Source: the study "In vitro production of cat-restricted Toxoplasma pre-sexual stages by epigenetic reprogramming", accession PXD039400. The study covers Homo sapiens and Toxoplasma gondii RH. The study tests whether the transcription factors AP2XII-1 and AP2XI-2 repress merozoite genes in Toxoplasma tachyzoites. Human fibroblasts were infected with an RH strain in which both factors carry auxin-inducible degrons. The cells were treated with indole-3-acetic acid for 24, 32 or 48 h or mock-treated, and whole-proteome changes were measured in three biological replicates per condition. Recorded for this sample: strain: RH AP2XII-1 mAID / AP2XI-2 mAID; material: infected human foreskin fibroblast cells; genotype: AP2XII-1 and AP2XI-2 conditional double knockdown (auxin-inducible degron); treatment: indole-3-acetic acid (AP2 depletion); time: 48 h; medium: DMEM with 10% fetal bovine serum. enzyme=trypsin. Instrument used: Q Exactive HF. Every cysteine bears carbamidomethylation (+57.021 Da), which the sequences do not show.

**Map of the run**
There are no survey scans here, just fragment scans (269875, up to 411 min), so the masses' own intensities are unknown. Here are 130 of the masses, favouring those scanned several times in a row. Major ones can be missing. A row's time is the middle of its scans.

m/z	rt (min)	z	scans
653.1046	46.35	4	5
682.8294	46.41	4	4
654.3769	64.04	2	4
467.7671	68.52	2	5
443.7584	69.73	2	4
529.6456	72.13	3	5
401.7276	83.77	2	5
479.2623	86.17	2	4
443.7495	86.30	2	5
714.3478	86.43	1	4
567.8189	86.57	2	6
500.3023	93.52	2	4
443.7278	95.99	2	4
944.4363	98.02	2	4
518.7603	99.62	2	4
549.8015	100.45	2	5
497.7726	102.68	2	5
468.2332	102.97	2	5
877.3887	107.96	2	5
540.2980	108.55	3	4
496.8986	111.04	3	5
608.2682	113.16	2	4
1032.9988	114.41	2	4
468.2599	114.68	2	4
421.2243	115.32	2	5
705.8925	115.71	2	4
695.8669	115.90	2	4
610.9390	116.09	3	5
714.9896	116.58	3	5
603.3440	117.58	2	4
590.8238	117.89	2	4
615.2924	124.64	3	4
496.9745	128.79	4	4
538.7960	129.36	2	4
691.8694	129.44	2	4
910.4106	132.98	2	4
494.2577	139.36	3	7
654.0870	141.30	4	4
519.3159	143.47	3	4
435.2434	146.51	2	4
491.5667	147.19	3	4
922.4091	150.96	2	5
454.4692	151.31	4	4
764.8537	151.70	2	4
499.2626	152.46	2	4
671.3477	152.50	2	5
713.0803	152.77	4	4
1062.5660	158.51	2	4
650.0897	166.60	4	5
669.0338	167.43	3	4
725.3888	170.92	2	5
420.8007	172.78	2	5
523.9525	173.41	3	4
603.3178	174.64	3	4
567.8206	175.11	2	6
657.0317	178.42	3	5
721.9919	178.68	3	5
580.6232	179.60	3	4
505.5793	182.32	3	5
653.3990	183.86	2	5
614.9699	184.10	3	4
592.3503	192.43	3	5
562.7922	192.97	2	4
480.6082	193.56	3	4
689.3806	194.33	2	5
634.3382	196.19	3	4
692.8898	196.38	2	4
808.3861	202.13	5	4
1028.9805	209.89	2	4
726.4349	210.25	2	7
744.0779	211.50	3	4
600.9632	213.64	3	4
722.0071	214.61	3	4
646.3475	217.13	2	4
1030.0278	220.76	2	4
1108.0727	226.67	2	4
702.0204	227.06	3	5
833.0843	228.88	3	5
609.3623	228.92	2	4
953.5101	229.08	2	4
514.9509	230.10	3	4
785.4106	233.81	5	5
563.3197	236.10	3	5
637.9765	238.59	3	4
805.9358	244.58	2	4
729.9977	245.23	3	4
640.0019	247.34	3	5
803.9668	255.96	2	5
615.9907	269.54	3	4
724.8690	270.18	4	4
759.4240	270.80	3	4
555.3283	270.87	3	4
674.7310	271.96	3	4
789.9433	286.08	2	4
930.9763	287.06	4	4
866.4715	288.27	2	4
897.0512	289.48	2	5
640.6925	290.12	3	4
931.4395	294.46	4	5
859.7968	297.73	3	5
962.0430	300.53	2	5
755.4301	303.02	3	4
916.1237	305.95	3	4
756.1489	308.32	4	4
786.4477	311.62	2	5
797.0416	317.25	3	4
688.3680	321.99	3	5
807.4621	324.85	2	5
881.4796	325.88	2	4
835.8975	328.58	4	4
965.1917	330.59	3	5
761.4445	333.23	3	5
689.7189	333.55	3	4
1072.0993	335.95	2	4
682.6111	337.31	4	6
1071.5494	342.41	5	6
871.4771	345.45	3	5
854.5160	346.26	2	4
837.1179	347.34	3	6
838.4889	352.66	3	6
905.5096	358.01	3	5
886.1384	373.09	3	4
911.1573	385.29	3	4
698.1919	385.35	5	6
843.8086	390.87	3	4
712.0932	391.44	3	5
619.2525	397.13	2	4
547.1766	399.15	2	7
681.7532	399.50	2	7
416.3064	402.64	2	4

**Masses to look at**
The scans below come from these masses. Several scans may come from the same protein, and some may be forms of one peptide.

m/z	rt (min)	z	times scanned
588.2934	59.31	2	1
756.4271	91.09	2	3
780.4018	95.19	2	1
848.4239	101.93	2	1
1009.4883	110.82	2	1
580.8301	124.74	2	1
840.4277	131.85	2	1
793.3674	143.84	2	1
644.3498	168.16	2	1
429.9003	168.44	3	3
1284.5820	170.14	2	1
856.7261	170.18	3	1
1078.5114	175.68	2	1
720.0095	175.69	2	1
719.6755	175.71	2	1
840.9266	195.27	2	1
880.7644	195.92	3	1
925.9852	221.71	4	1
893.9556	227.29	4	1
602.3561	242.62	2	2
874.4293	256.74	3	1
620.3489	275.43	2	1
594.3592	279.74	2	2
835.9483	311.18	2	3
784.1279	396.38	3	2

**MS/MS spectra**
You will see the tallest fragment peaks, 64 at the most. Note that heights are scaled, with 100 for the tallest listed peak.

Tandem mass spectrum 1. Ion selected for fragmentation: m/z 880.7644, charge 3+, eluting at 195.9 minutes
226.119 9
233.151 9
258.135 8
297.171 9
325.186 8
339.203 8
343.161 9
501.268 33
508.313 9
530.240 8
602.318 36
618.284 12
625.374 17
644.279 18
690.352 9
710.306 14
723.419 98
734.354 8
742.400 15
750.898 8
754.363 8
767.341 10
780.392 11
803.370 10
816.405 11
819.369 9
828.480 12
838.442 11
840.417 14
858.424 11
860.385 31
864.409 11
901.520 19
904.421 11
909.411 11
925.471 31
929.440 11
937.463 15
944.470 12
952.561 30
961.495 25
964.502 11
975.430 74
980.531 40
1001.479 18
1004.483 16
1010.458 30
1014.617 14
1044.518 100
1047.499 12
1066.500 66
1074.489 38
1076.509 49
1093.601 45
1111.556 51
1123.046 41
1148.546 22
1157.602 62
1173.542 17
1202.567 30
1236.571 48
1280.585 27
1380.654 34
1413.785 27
Proposed peptide: DREPPDGGLM[Oxidation]TDLLWSDPSPLPGR with an M+3 precursor
Match probability: 0.85
Source protein: Serine/threonine-protein phosphatase T (BN1205_096300, B6K8R8, Toxoplasma gondii)
Fragment annotation:
723.419: y7
838.442: y8
925.471: y9
1111.556: y10
964.502: y18²⁺
710.306: b6
767.341: b7
858.424: precursor-CH4SO³⁺

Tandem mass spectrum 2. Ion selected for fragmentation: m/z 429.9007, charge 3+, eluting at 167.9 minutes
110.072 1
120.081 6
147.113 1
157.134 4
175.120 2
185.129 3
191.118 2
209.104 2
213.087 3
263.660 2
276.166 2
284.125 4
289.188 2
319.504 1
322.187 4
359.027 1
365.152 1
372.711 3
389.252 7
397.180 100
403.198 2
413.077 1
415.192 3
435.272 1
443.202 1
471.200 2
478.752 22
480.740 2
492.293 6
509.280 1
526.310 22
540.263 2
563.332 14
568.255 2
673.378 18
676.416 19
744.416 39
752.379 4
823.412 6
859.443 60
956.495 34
Proposed peptide: LAFPDAFHLTR
Match probability: 0.99
Source protein: Serine/threonine-protein phosphatase T (BN1205_096300, B6K8R8, Toxoplasma gondii)
Fragment annotation:
175.120: y1
276.166: y2
389.252: y3
526.310: y4
263.660: y4²⁺
673.378: y5
744.416: y6
372.711: y6²⁺
859.443: y7
956.495: y8
478.752: y8²⁺
319.504: y8³⁺
185.129: b2
509.280: y4-NH3
157.134: a2
213.087: internal-PD
284.125: internal-PDA
471.200: internal-DAFH
568.255: internal-PDAFH
110.072: Imm-H
120.081: Imm-F
Looks chimeric with: AHLLADMAHISGLVAAK (4+), giving y1 147.113, b2 209.104, y3 289.188, b3 322.187, b4 435.272, b7 752.379, b8 823.412

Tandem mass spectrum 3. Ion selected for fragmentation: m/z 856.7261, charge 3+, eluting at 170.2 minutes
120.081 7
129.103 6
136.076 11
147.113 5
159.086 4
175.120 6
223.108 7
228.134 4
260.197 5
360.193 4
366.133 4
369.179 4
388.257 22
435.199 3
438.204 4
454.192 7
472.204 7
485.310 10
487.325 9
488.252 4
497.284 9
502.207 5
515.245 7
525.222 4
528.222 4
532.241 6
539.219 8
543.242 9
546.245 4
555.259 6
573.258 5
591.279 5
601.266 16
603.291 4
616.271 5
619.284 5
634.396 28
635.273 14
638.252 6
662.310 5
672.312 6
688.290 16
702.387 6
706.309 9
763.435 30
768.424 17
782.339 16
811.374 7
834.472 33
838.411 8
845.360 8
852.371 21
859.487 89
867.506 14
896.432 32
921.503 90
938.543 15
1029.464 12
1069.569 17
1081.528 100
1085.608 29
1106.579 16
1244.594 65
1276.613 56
Proposed peptide: SYDGPVYAPTGSEYCSAEFVGALK
Match probability: 0.99
Source protein: Serine/threonine-protein phosphatase T (BN1205_096300, B6K8R8, Toxoplasma gondii)
Fragment annotation:
147.113: y1
260.197: y2
388.257: y4
487.325: y5
634.396: y6
763.435: y7
834.472: y8
921.503: y9
1081.528: y10
1244.594: y11
366.133: b3
619.284: b6
782.339: b7
129.103: y1-H2O
601.266: b6-H2O
223.108: a2
591.279: a6
228.134: internal-VGA
360.193: internal-PVY
369.179: internal-DGPV
472.204: internal-PTGSE
635.273: internal-PTGSEY
120.081: Imm-F
136.076: Imm-Y

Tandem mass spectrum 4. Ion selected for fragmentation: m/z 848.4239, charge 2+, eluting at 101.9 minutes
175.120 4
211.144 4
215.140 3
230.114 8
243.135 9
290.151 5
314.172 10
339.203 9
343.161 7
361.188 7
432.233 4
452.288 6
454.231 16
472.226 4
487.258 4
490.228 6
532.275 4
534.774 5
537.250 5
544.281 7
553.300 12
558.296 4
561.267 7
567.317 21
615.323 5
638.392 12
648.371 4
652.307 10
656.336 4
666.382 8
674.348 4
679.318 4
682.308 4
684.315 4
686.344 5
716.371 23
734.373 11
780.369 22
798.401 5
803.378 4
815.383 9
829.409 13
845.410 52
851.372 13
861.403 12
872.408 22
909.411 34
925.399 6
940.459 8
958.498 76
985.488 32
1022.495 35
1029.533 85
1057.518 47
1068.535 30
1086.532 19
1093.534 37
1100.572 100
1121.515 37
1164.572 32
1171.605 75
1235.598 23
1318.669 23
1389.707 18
Proposed peptide: LEAFAAAIETQQTM[Oxidation]R
Match probability: 0.99
Source protein: Serine/threonine-protein phosphatase T (BN1205_096300, B6K8R8, Toxoplasma gondii)
Fragment annotation:
175.120: y1
679.318: y5
780.369: y6
909.411: y7
1022.495: y8
1093.534: y9
1164.572: y10
1235.598: y11
243.135: b2
314.172: b3
532.275: b5
674.348: b7
615.323: y5-CH4SO
716.371: y6-CH4SO
845.410: y7-CH4SO
958.498: y8-CH4SO
1029.533: y9-CH4SO
1100.572: y10-CH4SO
1171.605: y11-CH4SO
1389.707: y13-CH4SO
656.336: b7-H2O
215.140: a2

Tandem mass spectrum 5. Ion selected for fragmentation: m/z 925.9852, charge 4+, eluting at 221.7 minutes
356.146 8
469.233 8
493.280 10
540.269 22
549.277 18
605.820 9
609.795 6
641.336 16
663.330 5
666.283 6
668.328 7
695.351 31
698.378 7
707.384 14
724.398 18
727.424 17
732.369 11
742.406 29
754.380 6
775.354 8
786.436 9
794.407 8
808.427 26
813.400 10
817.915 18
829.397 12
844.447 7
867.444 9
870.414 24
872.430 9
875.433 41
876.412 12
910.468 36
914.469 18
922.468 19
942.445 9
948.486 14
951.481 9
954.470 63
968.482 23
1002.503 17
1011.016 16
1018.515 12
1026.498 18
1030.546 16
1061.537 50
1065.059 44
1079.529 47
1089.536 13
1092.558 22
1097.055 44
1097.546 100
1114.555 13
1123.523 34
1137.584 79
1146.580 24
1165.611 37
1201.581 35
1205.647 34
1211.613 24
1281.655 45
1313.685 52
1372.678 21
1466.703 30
Proposed peptide: QSKPVTTPEEIAQVATISAN[Deamidated]GDKEIGNIISDAM[Oxidation]KK
Match probability: 0.85
Source protein: 60 kDa heat shock protein, mitochondrial (HSPD1, P10809, Homo sapiens)
Fragment annotation:
493.280: y4
695.351: y6
808.427: y7
1092.558: y10
1205.647: y11
817.915: y15²⁺
875.433: y16²⁺
954.470: y18²⁺
1011.016: y19²⁺
1061.537: y20²⁺
1097.055: y21²⁺
1146.580: y22²⁺
742.406: b7
1097.546: b10
549.277: b10²⁺
605.820: b11²⁺
1281.655: b12
641.336: b12²⁺
1018.515: y9-NH3
922.468: y18-CH4SO²⁺
1002.503: y19-NH3²⁺
1065.059: y21-CH4SO²⁺
1137.584: y22-H2O²⁺
724.398: b7-H2O
951.481: b9-NH3
1079.529: b10-H2O
540.269: b10-H2O²⁺
356.146: internal-PEE
668.328: internal-PEEIAQ

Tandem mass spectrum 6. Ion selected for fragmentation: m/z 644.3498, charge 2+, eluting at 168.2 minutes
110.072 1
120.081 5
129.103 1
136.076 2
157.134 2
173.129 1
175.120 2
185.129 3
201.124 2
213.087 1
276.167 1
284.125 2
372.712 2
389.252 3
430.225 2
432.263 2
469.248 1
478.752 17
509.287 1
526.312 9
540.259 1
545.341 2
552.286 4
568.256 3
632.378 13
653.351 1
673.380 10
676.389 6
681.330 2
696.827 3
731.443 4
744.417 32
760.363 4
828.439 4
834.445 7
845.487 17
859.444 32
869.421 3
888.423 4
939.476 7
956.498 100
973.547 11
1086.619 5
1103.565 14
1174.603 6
The same neutral mass as scan 2, at another charge and at about the same time. Recurring here: scan 2's y3, y4, y5, y6, y6²⁺, y7, y8 and y8²⁺.
Proposed peptide: LAFPDAFHLTR
Match probability: 0.99
Source protein: Serine/threonine-protein phosphatase T (BN1205_096300, B6K8R8, Toxoplasma gondii)
Fragment annotation:
175.120: y1
276.167: y2
389.252: y3
526.312: y4
673.380: y5
744.417: y6
372.712: y6²⁺
859.444: y7
430.225: y7²⁺
956.498: y8
478.752: y8²⁺
1103.565: y9
552.286: y9²⁺
1174.603: y10
185.129: b2
509.287: y4-NH3
939.476: y8-NH3
157.134: a2
213.087: internal-PD
284.125: internal-PDA
568.256: internal-PDAFH
110.072: Imm-H
120.081: Imm-F
Looks chimeric with: SLLQNVSISLGR (2+), giving b2 201.124, y5 545.341, y6 632.378, y7 731.443, y8 845.487, y9 973.547

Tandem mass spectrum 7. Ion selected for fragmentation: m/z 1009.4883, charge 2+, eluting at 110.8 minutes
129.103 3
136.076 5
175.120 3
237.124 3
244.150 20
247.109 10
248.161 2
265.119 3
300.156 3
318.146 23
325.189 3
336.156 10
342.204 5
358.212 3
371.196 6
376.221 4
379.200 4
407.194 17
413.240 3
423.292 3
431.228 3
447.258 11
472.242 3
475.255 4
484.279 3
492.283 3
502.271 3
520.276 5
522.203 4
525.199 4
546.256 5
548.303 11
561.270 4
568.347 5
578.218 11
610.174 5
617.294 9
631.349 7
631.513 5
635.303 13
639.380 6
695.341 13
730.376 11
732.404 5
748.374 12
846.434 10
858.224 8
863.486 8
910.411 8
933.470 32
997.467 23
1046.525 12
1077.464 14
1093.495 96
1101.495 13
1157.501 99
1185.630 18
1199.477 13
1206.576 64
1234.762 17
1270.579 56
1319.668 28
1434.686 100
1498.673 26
Proposed peptide: YTAAIDLICSNTM[Oxidation]TAQTK
Match probability: 0.99
Source protein: Serine/threonine-protein phosphatase T (BN1205_096300, B6K8R8, Toxoplasma gondii)
Fragment annotation:
248.161: y2
376.221: y3
447.258: y4
548.303: y5
695.341: y6
997.467: y9
1157.501: y10
1270.579: y11
1498.673: y13
265.119: b2
336.156: b3
407.194: b4
520.276: b5
635.303: b6
748.374: b7
129.103: y1-H2O
358.212: y3-H2O
846.434: y8-CH4SO
933.470: y9-CH4SO
1093.495: y10-CH4SO
1206.576: y11-CH4SO
1319.668: y12-CH4SO
1434.686: y13-CH4SO
247.109: b2-H2O
318.146: b3-H2O
502.271: b5-H2O
617.294: b6-H2O
730.376: b7-H2O
237.124: a2
379.200: a4
492.283: a5
300.156: internal-AID
342.204: internal-IDL
371.196: internal-AAID
413.240: internal-AIDL
136.076: Imm-Y

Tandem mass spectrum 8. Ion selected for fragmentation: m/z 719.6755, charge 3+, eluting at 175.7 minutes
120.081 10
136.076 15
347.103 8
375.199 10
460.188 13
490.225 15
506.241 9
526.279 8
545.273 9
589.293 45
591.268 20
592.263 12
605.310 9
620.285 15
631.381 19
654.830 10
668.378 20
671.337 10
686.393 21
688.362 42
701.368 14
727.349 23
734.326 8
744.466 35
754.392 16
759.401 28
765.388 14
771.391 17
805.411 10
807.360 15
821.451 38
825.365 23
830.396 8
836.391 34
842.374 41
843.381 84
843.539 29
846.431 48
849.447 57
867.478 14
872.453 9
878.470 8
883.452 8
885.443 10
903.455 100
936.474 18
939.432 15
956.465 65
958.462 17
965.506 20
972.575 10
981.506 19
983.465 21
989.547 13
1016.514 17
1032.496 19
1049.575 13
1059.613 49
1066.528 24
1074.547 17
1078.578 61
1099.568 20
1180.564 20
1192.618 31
Proposed peptide: AFCQINLENYGSAVVDAER with an M+1 precursor
Match probability: 0.98
Source protein: Serine/threonine-protein phosphatase T (BN1205_096300, B6K8R8, Toxoplasma gondii)
Fragment annotation:
375.199: y3
490.225: y4
589.293: y5
688.362: y6
759.401: y7
846.431: y8
903.455: y9
1180.564: y11
620.285: b5
734.326: b6
671.337: y6-NH3
885.443: y9-H2O
120.081: Imm-F
136.076: Imm-Y

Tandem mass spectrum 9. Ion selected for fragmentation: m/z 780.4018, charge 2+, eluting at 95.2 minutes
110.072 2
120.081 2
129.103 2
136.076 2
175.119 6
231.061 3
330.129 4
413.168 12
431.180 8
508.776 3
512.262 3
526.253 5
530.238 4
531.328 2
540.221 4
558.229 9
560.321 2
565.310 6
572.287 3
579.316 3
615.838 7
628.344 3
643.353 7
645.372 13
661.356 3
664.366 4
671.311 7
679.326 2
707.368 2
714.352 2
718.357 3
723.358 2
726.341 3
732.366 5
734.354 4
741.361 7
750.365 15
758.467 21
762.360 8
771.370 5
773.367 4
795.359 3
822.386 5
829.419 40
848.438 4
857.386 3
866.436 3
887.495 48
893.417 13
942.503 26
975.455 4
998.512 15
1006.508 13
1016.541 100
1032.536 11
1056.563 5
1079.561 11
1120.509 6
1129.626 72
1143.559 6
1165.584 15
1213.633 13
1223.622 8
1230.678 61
Proposed peptide: DDVTLEEINKIDR
Match probability: 0.99
Source protein: Serine/threonine-protein phosphatase T (BN1205_096300, B6K8R8, Toxoplasma gondii)
Fragment annotation:
175.119: y1
531.328: y4
645.372: y5
758.467: y6
887.495: y7
1016.541: y8
508.776: y8²⁺
1129.626: y9
565.310: y9²⁺
1230.678: y10
615.838: y10²⁺
231.061: b2
330.129: b3
431.180: b4
628.344: y5-NH3
1213.633: y10-NH3
413.168: b4-H2O
526.253: b5-H2O

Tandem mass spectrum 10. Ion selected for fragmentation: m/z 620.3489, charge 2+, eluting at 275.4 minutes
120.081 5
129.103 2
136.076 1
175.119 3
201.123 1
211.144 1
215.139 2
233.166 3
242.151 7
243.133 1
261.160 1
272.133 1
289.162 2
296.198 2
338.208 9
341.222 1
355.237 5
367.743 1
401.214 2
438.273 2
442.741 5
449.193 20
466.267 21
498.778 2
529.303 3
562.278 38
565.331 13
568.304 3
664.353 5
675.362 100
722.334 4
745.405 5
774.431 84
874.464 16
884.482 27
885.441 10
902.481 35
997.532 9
Proposed peptide: [Gln->pyro-Glu]-QILQVLLCNR
Match probability: 0.99
Source protein: Serine/threonine-protein phosphatase T (BN1205_096300, B6K8R8, Toxoplasma gondii)
Fragment annotation:
175.119: y1
289.162: y2
449.193: y3
562.278: y4
675.362: y5
774.431: y6
902.481: y7
338.208: b3
466.267: b4
565.331: b5
272.133: y2-NH3
438.273: a4
242.151: internal-LQ
341.222: internal-LQV
355.237: internal-ILQ

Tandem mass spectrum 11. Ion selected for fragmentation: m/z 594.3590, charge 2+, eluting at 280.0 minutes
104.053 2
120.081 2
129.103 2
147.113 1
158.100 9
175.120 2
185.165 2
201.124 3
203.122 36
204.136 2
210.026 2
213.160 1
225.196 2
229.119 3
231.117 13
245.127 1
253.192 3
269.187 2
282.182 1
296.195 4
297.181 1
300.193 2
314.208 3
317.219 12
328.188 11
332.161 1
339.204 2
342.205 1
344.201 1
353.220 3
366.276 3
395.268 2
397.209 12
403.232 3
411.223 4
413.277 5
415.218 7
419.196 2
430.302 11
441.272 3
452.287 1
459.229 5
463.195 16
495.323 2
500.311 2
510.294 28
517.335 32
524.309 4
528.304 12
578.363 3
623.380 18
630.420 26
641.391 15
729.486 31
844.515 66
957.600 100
Proposed peptide: MVLDVISLLGK
Match probability: 0.99
Source protein: Serine/threonine-protein phosphatase T (BN1205_096300, B6K8R8, Toxoplasma gondii)
Fragment annotation:
147.113: y1
204.136: y2
317.219: y3
430.302: y4
517.335: y5
630.420: y6
729.486: y7
844.515: y8
957.600: y9
231.117: b2
344.201: b3
459.229: b4
129.103: y1-H2O
300.193: y3-NH3
413.277: y4-NH3
500.311: y5-NH3
203.122: a2
185.165: internal-VL-CO
201.124: internal-IS
213.160: internal-VL
229.119: internal-LD
296.195: internal-ISL-H2O
314.208: internal-ISL
328.188: internal-VLD
415.218: internal-DVIS
441.272: internal-LDVI
104.053: Imm-M

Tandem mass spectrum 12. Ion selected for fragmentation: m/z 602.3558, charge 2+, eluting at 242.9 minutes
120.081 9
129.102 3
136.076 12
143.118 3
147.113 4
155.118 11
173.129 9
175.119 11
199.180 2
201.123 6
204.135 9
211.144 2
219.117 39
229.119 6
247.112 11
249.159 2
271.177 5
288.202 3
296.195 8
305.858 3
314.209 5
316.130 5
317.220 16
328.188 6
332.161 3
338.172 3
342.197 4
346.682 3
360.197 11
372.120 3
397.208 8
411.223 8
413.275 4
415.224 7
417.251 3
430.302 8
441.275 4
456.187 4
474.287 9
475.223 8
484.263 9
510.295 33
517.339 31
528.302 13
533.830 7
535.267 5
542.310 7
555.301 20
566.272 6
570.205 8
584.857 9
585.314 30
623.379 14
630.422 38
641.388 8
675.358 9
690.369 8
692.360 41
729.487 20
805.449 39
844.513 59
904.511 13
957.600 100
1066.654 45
Relative to scan 11, this peptide measures about 15.99 Da heavier. Recurring here: scan 11's y2, y3, y4, y5, y6, y7, y8 and y9. Shifted by that mass: scan 11's b2 to 247.112, b3 to 360.197, b4 to 475.223.
Proposed peptide: M[Oxidation]VLDVISLLGK
Match probability: 0.99
Source protein: Serine/threonine-protein phosphatase T (BN1205_096300, B6K8R8, Toxoplasma gondii)
Fragment annotation:
147.113: y1
204.135: y2
317.220: y3
430.302: y4
517.339: y5
630.422: y6
729.487: y7
844.513: y8
957.600: y9
247.112: b2
360.197: b3
475.223: b4
129.102: y1-H2O
413.275: y4-NH3
296.195: b3-CH4SO
411.223: b4-CH4SO
510.295: b5-CH4SO
623.379: b6-CH4SO
219.117: a2
173.129: internal-IS-CO
201.123: internal-IS
229.119: internal-LD
314.209: internal-ISL
328.188: internal-VLD

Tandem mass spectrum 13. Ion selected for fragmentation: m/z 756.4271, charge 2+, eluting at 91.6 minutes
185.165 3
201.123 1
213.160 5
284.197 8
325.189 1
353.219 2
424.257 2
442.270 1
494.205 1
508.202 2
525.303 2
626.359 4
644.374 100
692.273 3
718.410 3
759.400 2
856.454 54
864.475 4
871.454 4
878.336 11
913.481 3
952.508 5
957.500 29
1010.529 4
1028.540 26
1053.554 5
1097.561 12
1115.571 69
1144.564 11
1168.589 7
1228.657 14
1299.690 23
Proposed peptide: VIALSATPDPSVVSR
Match probability: 0.99
Source protein: Serine/threonine-protein phosphatase T (BN1205_096300, B6K8R8, Toxoplasma gondii)
Fragment annotation:
644.374: y6
759.400: y7
856.454: y8
957.500: y9
1028.540: y10
1115.571: y11
1228.657: y12
1299.690: y13
213.160: b2
284.197: b3
626.359: y6-H2O
1010.529: y10-H2O
1097.561: y11-H2O
185.165: a2
201.123: internal-LS
Looks chimeric with: ESQDTSFTTLVER (2+), giving y6 718.410, y8 952.508, y9 1053.554, y10 1168.589

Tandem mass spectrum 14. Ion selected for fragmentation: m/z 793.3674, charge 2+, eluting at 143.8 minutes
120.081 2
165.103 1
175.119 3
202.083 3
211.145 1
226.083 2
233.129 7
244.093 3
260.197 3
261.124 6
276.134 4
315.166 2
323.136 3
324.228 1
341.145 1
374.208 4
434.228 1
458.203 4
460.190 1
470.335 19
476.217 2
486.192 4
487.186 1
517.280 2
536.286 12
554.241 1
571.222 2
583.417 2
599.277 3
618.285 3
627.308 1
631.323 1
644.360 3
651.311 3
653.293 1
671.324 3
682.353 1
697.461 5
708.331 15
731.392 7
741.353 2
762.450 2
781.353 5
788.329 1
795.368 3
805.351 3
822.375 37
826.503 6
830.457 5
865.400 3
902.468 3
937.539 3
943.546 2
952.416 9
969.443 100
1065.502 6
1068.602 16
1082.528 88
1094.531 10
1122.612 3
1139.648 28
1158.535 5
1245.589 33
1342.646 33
Proposed peptide: ENPYLFNGDFVDR
Match probability: 0.99
Source protein: Serine/threonine-protein phosphatase T (BN1205_096300, B6K8R8, Toxoplasma gondii)
Fragment annotation:
175.119: y1
536.286: y4
651.311: y5
708.331: y6
822.375: y7
969.443: y8
1082.528: y9
1245.589: y10
1342.646: y11
244.093: b2
341.145: b3
805.351: y7-NH3
952.416: y8-NH3
476.217: y8-H2O²⁺
1065.502: y9-NH3
226.083: b2-H2O
323.136: b3-H2O
487.186: b4-NH3
599.277: b5-H2O
233.129: internal-PY-CO
261.124: internal-PY
374.208: internal-PYL
120.081: Imm-F

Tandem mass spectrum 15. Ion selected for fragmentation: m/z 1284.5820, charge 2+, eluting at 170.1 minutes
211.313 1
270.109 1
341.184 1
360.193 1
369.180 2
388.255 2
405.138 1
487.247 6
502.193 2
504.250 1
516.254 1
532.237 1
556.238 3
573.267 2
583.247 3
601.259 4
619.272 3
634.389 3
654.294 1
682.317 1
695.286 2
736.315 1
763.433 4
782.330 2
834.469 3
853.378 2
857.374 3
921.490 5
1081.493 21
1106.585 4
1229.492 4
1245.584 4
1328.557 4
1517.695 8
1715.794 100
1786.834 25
Same neutral mass as scan 3, in a different charge state and at about the same time. The peaks in common include scan 3's b6, b7, y4, y6, y7, y8 and y9.
Proposed peptide: SYDGPVYAPTGSEYCSAEFVGALK
Match probability: 0.90
Source protein: Serine/threonine-protein phosphatase T (BN1205_096300, B6K8R8, Toxoplasma gondii)
Fragment annotation:
388.255: y4
634.389: y6
763.433: y7
834.469: y8
921.490: y9
1517.695: y14
1715.794: y16
1786.834: y17
619.272: b6
782.330: b7
853.378: b8
405.138: b4-H2O
502.193: b5-H2O
601.259: b6-H2O
270.109: internal-DGP
360.193: internal-PVY
369.180: internal-DGPV

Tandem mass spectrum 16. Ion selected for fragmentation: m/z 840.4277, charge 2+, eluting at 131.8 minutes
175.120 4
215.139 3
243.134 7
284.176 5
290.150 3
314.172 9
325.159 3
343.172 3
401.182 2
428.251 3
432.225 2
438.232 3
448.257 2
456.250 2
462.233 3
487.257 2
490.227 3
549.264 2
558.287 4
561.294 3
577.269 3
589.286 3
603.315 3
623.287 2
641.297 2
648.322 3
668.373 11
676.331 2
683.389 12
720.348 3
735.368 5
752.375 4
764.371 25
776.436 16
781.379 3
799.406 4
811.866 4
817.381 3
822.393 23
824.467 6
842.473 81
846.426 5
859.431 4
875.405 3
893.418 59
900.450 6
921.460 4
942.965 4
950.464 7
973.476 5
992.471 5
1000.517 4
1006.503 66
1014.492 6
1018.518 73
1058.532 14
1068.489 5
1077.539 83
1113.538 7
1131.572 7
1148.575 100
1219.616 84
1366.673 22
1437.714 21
Compared with scan 4, the neutral mass is about 15.99 Da lighter. Recurring here: that scan's b2, b3 and y1. Moved by the same mass: that scan's y6 to 764.371, y7 to 893.418, y8 to 1006.503, y9 to 1077.539, y10 to 1148.575.
Proposed peptide: LEAFAAAIETQQTMR
Match probability: 0.99
Source protein: Serine/threonine-protein phosphatase T (BN1205_096300, B6K8R8, Toxoplasma gondii)
Fragment annotation:
175.120: y1
764.371: y6
893.418: y7
1006.503: y8
1077.539: y9
1148.575: y10
1219.616: y11
1366.673: y12
1437.714: y13
243.134: b2
314.172: b3
603.315: b6
875.405: y7-H2O
215.139: a2
290.150: internal-AFA

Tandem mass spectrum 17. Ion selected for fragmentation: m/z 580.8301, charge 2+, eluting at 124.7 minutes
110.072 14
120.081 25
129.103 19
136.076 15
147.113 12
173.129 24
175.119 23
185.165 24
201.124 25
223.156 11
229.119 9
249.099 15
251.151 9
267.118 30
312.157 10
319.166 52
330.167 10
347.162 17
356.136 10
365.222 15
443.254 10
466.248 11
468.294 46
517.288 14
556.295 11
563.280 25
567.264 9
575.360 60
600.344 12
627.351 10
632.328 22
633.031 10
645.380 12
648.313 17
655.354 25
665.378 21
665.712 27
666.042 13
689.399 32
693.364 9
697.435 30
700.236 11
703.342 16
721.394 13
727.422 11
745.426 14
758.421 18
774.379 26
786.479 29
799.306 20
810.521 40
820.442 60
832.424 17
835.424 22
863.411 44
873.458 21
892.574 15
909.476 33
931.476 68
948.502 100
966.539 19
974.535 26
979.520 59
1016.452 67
Proposed peptide: VIQMNPLFAK
Match probability: 0.99
Source protein: Serine/threonine-protein phosphatase T (BN1205_096300, B6K8R8, Toxoplasma gondii)
Fragment annotation:
147.113: y1
365.222: y3
575.360: y5
689.399: y6
820.442: y7
948.502: y8
129.103: y1-H2O
201.124: y2-NH3
931.476: y8-NH3
185.165: a2
120.081: Imm-F

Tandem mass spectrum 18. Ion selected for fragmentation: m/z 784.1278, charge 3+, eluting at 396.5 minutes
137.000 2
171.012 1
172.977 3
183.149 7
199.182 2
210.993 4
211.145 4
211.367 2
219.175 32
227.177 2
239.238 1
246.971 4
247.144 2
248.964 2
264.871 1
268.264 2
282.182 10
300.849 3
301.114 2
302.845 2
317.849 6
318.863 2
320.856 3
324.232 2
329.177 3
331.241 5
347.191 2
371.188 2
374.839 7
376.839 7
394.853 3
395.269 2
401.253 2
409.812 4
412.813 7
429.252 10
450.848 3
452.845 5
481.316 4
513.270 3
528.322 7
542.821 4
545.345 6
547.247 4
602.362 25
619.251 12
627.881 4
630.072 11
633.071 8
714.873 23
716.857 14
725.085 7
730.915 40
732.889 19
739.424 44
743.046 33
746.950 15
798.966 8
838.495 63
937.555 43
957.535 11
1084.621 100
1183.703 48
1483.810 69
Proposed peptide: LLPLAFVLNDAVFVVHGGLLSR
Match probability: 0.99
Source protein: Serine/threonine-protein phosphatase T (BN1205_096300, B6K8R8, Toxoplasma gondii)
Fragment annotation:
545.345: y5
602.362: y6
739.424: y7
838.495: y8
937.555: y9
1084.621: y10
542.821: y10²⁺
1183.703: y11
627.881: y12²⁺
1483.810: y14
957.535: y18²⁺
227.177: b2
324.232: b3
528.322: y5-NH3
199.182: a2
183.149: internal-LP-CO
211.145: internal-LP
247.144: internal-FV
282.182: internal-PLA
301.114: internal-NDA
395.269: internal-LPLA
429.252: internal-PLAF

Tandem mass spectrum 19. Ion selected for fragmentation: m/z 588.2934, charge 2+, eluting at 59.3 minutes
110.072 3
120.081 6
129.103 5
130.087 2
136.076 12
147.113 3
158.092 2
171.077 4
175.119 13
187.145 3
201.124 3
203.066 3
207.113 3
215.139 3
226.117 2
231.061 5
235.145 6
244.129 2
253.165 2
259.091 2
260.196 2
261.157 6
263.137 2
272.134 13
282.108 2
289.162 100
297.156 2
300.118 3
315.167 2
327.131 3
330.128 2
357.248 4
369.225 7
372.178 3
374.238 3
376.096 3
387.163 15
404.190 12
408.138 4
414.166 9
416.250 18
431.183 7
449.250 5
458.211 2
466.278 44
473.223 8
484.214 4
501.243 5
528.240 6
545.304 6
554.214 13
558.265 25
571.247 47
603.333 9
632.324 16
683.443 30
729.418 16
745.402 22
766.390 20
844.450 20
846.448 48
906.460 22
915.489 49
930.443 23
Against scan 9, the neutral mass is about 384.22 Da lighter. The peaks in common include scan 9's b2, b3 and b4. Shifted by that mass: that scan's y4 to 147.113 (y1 here), y5 to 261.157 (y2 here), y8 to 632.324 (y5 here), y9 to 745.402 (y6 here), y10 to 846.448 (y7 here).
Proposed peptide: DDVTLEEINK
Match probability: 0.99
Source protein: Serine/threonine-protein phosphatase T (BN1205_096300, B6K8R8, Toxoplasma gondii)
Fragment annotation:
147.113: y1
261.157: y2
374.238: y3
632.324: y5
745.402: y6
846.448: y7
231.061: b2
330.128: b3
431.183: b4
129.103: y1-H2O
130.087: y1-NH3
244.129: y2-NH3
203.066: a2

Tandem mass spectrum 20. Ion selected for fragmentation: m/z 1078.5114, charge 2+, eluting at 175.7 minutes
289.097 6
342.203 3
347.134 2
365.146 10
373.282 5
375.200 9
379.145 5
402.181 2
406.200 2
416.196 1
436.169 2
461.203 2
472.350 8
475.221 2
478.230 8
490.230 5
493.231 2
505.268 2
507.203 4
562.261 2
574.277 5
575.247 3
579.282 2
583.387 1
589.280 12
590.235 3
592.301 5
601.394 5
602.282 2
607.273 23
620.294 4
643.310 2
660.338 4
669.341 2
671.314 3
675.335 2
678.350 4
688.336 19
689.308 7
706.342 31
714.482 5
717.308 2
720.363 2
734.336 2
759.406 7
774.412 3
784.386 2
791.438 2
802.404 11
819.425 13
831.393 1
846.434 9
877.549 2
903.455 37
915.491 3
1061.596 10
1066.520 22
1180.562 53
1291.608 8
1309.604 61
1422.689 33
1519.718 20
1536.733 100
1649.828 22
Proposed peptide: AFCQINLENYGSAVVDAER
Match probability: 0.98
Source protein: Serine/threonine-protein phosphatase T (BN1205_096300, B6K8R8, Toxoplasma gondii)
Fragment annotation:
375.200: y3
490.230: y4
759.406: y7
846.434: y8
903.455: y9
1066.520: y10
1180.562: y11
1309.604: y12
1422.689: y13
1536.733: y14
1649.828: y15
379.145: b3
507.203: b4
620.294: b5
734.336: b6
1519.718: y14-NH3
602.282: b5-H2O
717.308: b6-NH3
289.097: internal-CQ
402.181: internal-CQI
436.169: internal-FCQ

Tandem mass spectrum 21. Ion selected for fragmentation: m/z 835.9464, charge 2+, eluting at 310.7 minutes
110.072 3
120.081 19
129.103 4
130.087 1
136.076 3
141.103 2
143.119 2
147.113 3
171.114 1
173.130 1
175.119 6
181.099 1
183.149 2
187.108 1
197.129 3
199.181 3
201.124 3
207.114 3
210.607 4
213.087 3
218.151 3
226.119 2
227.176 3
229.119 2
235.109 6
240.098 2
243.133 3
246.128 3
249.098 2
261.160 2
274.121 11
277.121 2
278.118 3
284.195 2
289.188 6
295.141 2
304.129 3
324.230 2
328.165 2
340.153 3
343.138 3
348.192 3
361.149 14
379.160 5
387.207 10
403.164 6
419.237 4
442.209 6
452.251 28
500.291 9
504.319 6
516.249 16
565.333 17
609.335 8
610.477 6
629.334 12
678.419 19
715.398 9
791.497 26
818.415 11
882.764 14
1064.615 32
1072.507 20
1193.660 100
Proposed peptide: GSFSVECILLLYAAK
Match probability: 0.99
Source protein: Serine/threonine-protein phosphatase T (BN1205_096300, B6K8R8, Toxoplasma gondii)
Fragment annotation:
147.113: y1
218.151: y2
289.188: y3
452.251: y4
565.333: y5
678.419: y6
791.497: y7
1064.615: y9
1193.660: y10
379.160: b4
129.103: y1-H2O
130.087: y1-NH3
201.124: y2-NH3
274.121: b3-H2O
361.149: b4-H2O
187.108: internal-SV
199.181: internal-IL-CO
207.114: internal-SF-CO
227.176: internal-IL
229.119: internal-VE
235.109: internal-SF
348.192: internal-LYA
387.207: internal-CIL
403.164: internal-ECI
500.291: internal-CILL
516.249: internal-ECIL
120.081: Imm-F
136.076: Imm-Y

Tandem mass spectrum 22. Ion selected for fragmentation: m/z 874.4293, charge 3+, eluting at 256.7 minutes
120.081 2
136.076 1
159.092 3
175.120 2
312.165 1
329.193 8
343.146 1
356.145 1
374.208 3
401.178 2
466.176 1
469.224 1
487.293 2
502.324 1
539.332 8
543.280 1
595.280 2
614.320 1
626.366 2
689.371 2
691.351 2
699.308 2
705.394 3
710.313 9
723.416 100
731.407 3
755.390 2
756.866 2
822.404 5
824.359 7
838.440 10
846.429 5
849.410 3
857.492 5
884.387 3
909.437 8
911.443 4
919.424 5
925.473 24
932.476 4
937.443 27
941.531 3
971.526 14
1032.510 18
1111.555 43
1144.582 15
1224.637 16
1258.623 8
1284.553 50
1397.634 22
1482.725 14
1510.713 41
Proposed peptide: DREPPDGGLMTDLLWSDPSPLPGR
Match probability: 0.99
Source protein: Serine/threonine-protein phosphatase T (BN1205_096300, B6K8R8, Toxoplasma gondii)
Fragment annotation:
175.120: y1
329.193: y3
539.332: y5
626.366: y6
723.416: y7
838.440: y8
925.473: y9
1111.555: y10
1224.637: y11
401.178: b3
595.280: b5
710.313: b6
824.359: b8
937.443: b9
469.224: b9²⁺
1284.553: b12
1397.634: b13
1510.713: b14
312.165: y3-NH3
705.394: y7-H2O
919.424: b9-H2O
1482.725: a14
159.092: Imm-W

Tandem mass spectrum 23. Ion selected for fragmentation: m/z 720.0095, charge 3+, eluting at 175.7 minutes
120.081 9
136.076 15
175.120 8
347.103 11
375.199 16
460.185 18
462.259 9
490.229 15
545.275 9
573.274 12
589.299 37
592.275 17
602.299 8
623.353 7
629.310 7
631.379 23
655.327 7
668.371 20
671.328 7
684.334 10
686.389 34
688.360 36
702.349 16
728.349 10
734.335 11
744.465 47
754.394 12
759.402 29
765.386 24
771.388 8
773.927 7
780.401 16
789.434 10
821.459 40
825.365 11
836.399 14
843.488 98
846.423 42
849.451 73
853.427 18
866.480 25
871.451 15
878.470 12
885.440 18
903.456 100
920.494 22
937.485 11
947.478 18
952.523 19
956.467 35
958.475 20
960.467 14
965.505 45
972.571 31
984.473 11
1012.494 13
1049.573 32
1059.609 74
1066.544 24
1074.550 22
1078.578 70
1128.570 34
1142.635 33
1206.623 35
Proposed peptide: AFCQINLENYGSAVVDAER with an M+2 precursor
Match probability: 0.90
Runners-up: AFCQINLEN[Deamidated]YGSAVVDAER with an M+1 precursor (confidence 0.05)
A deamidated peptide is hard to tell from a heavier isotope of the unmodified one.
Source protein: Serine/threonine-protein phosphatase T (BN1205_096300, B6K8R8, Toxoplasma gondii)
Fragment annotation (best match):
175.120: y1
375.199: y3
490.229: y4
589.299: y5
688.360: y6
759.402: y7
846.423: y8
903.456: y9
734.335: b6
671.328: y6-NH3
885.440: y9-H2O
960.467: y17-H2O²⁺
120.081: Imm-F
136.076: Imm-Y

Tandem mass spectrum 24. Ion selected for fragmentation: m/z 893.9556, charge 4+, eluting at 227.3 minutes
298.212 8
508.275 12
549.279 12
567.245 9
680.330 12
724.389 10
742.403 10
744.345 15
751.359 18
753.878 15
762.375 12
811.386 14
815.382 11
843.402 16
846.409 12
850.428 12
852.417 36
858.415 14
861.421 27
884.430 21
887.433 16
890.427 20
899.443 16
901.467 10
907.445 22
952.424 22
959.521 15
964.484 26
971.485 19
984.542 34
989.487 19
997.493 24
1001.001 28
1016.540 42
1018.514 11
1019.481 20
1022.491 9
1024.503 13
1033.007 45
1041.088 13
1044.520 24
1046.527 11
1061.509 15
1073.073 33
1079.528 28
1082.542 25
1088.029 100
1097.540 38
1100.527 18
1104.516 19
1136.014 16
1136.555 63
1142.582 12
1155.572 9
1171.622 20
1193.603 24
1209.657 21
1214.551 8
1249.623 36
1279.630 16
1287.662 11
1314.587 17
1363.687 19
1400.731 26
Relative to scan 5, the neutral mass is about 128.12 Da lighter. The peaks in common include that scan's b7, b10 and b10²⁺. Shifted by that mass, divided by the ion's charge: scan 5's y6 to 567.245 (y5 here), y16²⁺ to 811.386 (y15²⁺ here), y18²⁺ to 890.427 (y17²⁺ here), y20²⁺ to 997.493 (y19²⁺ here), y21²⁺ to 1033.007 (y20²⁺ here).
Proposed peptide: QSKPVTTPEEIAQVATISAN[Deamidated]GDKEIGNIISDAM[Oxidation]K
Match probability: 0.85
Source protein: 60 kDa heat shock protein, mitochondrial (HSPD1, P10809, Homo sapiens)
Fragment annotation:
567.245: y5
680.330: y6
907.445: y8
964.484: y9
753.878: y14²⁺
811.386: y15²⁺
890.427: y17²⁺
997.493: y19²⁺
1033.007: y20²⁺
1082.542: y21²⁺
742.403: b7
1097.540: b10
549.279: b10²⁺
1024.503: y20-NH3²⁺
724.389: b7-H2O
1079.528: b10-H2O
1193.603: b11-NH3

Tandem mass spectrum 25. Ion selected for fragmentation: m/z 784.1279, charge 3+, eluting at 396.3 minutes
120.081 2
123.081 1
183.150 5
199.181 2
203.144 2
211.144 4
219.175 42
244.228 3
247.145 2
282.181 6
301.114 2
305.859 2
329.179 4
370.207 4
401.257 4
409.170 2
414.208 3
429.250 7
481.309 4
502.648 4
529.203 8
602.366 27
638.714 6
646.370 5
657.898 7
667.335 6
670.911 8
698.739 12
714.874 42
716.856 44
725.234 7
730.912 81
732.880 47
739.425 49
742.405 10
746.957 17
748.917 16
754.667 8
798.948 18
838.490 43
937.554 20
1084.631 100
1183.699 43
Same precursor as scan 18 and at about the same time. Recurring here: that scan's y6, y7, y8, y9, y10 and y11.
Proposed peptide: LLPLAFVLNDAVFVVHGGLLSR
Match probability: 0.90
Source protein: Serine/threonine-protein phosphatase T (BN1205_096300, B6K8R8, Toxoplasma gondii)
Fragment annotation:
602.366: y6
739.425: y7
838.490: y8
937.554: y9
1084.631: y10
1183.699: y11
742.405: y14²⁺
798.948: y15²⁺
199.181: a2
183.150: internal-LP-CO
211.144: internal-LP
247.145: internal-FV
282.181: internal-PLA
301.114: internal-NDA
429.250: internal-PLAF
120.081: Imm-F

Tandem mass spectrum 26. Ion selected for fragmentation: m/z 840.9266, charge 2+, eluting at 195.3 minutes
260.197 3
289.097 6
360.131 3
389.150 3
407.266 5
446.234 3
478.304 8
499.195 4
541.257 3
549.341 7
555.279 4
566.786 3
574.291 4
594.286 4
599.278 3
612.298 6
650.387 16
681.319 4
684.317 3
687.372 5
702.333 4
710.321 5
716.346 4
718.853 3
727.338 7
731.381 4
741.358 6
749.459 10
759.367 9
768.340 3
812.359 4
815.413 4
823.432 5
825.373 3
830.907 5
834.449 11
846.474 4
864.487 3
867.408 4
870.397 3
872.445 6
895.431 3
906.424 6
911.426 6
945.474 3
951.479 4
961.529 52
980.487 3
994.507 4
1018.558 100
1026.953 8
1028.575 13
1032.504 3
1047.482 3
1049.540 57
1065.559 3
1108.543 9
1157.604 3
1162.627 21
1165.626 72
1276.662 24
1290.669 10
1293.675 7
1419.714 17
Proposed peptide: GVACQFGPDVTAAFLK
Match probability: 0.99
Source protein: Serine/threonine-protein phosphatase T (BN1205_096300, B6K8R8, Toxoplasma gondii)
Fragment annotation:
260.197: y2
407.266: y3
478.304: y4
549.341: y5
650.387: y6
749.459: y7
864.487: y8
961.529: y9
1018.558: y10
1165.626: y11
1293.675: y12
846.474: y8-H2O
1276.662: y12-NH3
718.853: y13-NH3²⁺
499.195: b5-NH3
289.097: internal-CQ
555.279: internal-PDVTAA
Looks chimeric with: QMEQISQFLQAAER (2+), giving b3 389.150, y4 446.234, y7 834.449, y9 1049.540, y10 1162.627

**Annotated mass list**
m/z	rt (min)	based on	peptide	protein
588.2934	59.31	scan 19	DDVTLEEINK	Serine/threonine-protein phosphatase T (B6K8R8)
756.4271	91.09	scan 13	VIALSATPDPSVVSR	Serine/threonine-protein phosphatase T (B6K8R8)
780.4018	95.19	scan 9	DDVTLEEINKIDR	Serine/threonine-protein phosphatase T (B6K8R8)
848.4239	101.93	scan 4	LEAFAAAIETQQTM[Oxidation]R	Serine/threonine-protein phosphatase T (B6K8R8)
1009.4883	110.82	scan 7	YTAAIDLICSNTM[Oxidation]TAQTK	Serine/threonine-protein phosphatase T (B6K8R8)
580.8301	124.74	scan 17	VIQMNPLFAK	Serine/threonine-protein phosphatase T (B6K8R8)
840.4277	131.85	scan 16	LEAFAAAIETQQTMR	Serine/threonine-protein phosphatase T (B6K8R8)
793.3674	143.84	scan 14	ENPYLFNGDFVDR	Serine/threonine-protein phosphatase T (B6K8R8)
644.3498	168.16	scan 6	LAFPDAFHLTR	Serine/threonine-protein phosphatase T (B6K8R8)
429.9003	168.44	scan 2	LAFPDAFHLTR	Serine/threonine-protein phosphatase T (B6K8R8)
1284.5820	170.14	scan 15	SYDGPVYAPTGSEYCSAEFVGALK	Serine/threonine-protein phosphatase T (B6K8R8)
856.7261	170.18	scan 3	SYDGPVYAPTGSEYCSAEFVGALK	Serine/threonine-protein phosphatase T (B6K8R8)
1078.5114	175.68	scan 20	AFCQINLENYGSAVVDAER	Serine/threonine-protein phosphatase T (B6K8R8)
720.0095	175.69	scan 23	AFCQINLENYGSAVVDAER with an M+2 precursor	Serine/threonine-protein phosphatase T (B6K8R8)
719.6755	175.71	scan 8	AFCQINLENYGSAVVDAER with an M+1 precursor	Serine/threonine-protein phosphatase T (B6K8R8)
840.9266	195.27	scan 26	GVACQFGPDVTAAFLK	Serine/threonine-protein phosphatase T (B6K8R8)
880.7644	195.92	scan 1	DREPPDGGLM[Oxidation]TDLLWSDPSPLPGR with an M+3 precursor	Serine/threonine-protein phosphatase T (B6K8R8)
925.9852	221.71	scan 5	QSKPVTTPEEIAQVATISAN[Deamidated]GDKEIGNIISDAM[Oxidation]KK	HSPD1
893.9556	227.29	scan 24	QSKPVTTPEEIAQVATISAN[Deamidated]GDKEIGNIISDAM[Oxidation]K	HSPD1
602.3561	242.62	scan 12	M[Oxidation]VLDVISLLGK	Serine/threonine-protein phosphatase T (B6K8R8)
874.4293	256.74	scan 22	DREPPDGGLMTDLLWSDPSPLPGR	Serine/threonine-protein phosphatase T (B6K8R8)
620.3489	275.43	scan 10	[Gln->pyro-Glu]-QILQVLLCNR	Serine/threonine-protein phosphatase T (B6K8R8)
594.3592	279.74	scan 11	MVLDVISLLGK	Serine/threonine-protein phosphatase T (B6K8R8)
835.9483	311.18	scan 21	GSFSVECILLLYAAK	Serine/threonine-protein phosphatase T (B6K8R8)
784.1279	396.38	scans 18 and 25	LLPLAFVLNDAVFVVHGGLLSR	Serine/threonine-protein phosphatase T (B6K8R8)

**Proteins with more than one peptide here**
- Scans 1, 2, 3, 4, 6, 7, 8, 9, 10, 11, 12, 13, 14, 15, 16, 17, 18, 19, 20, 21, 22, 23, 25 and 26: 16 peptides of Serine/threonine-protein phosphatase T (BN1205_096300, B6K8R8, Toxoplasma gondii). These scans cover residues 84-140, 165-179, 189-203, 222-245, 263-273, 314-352, 388-446 and 452-467 of its 548 residues.
- Scans 5 and 24: 2 peptides of 60 kDa heat shock protein, mitochondrial (HSPD1, P10809, Homo sapiens). These scans cover residues 158-192 of its 573 residues.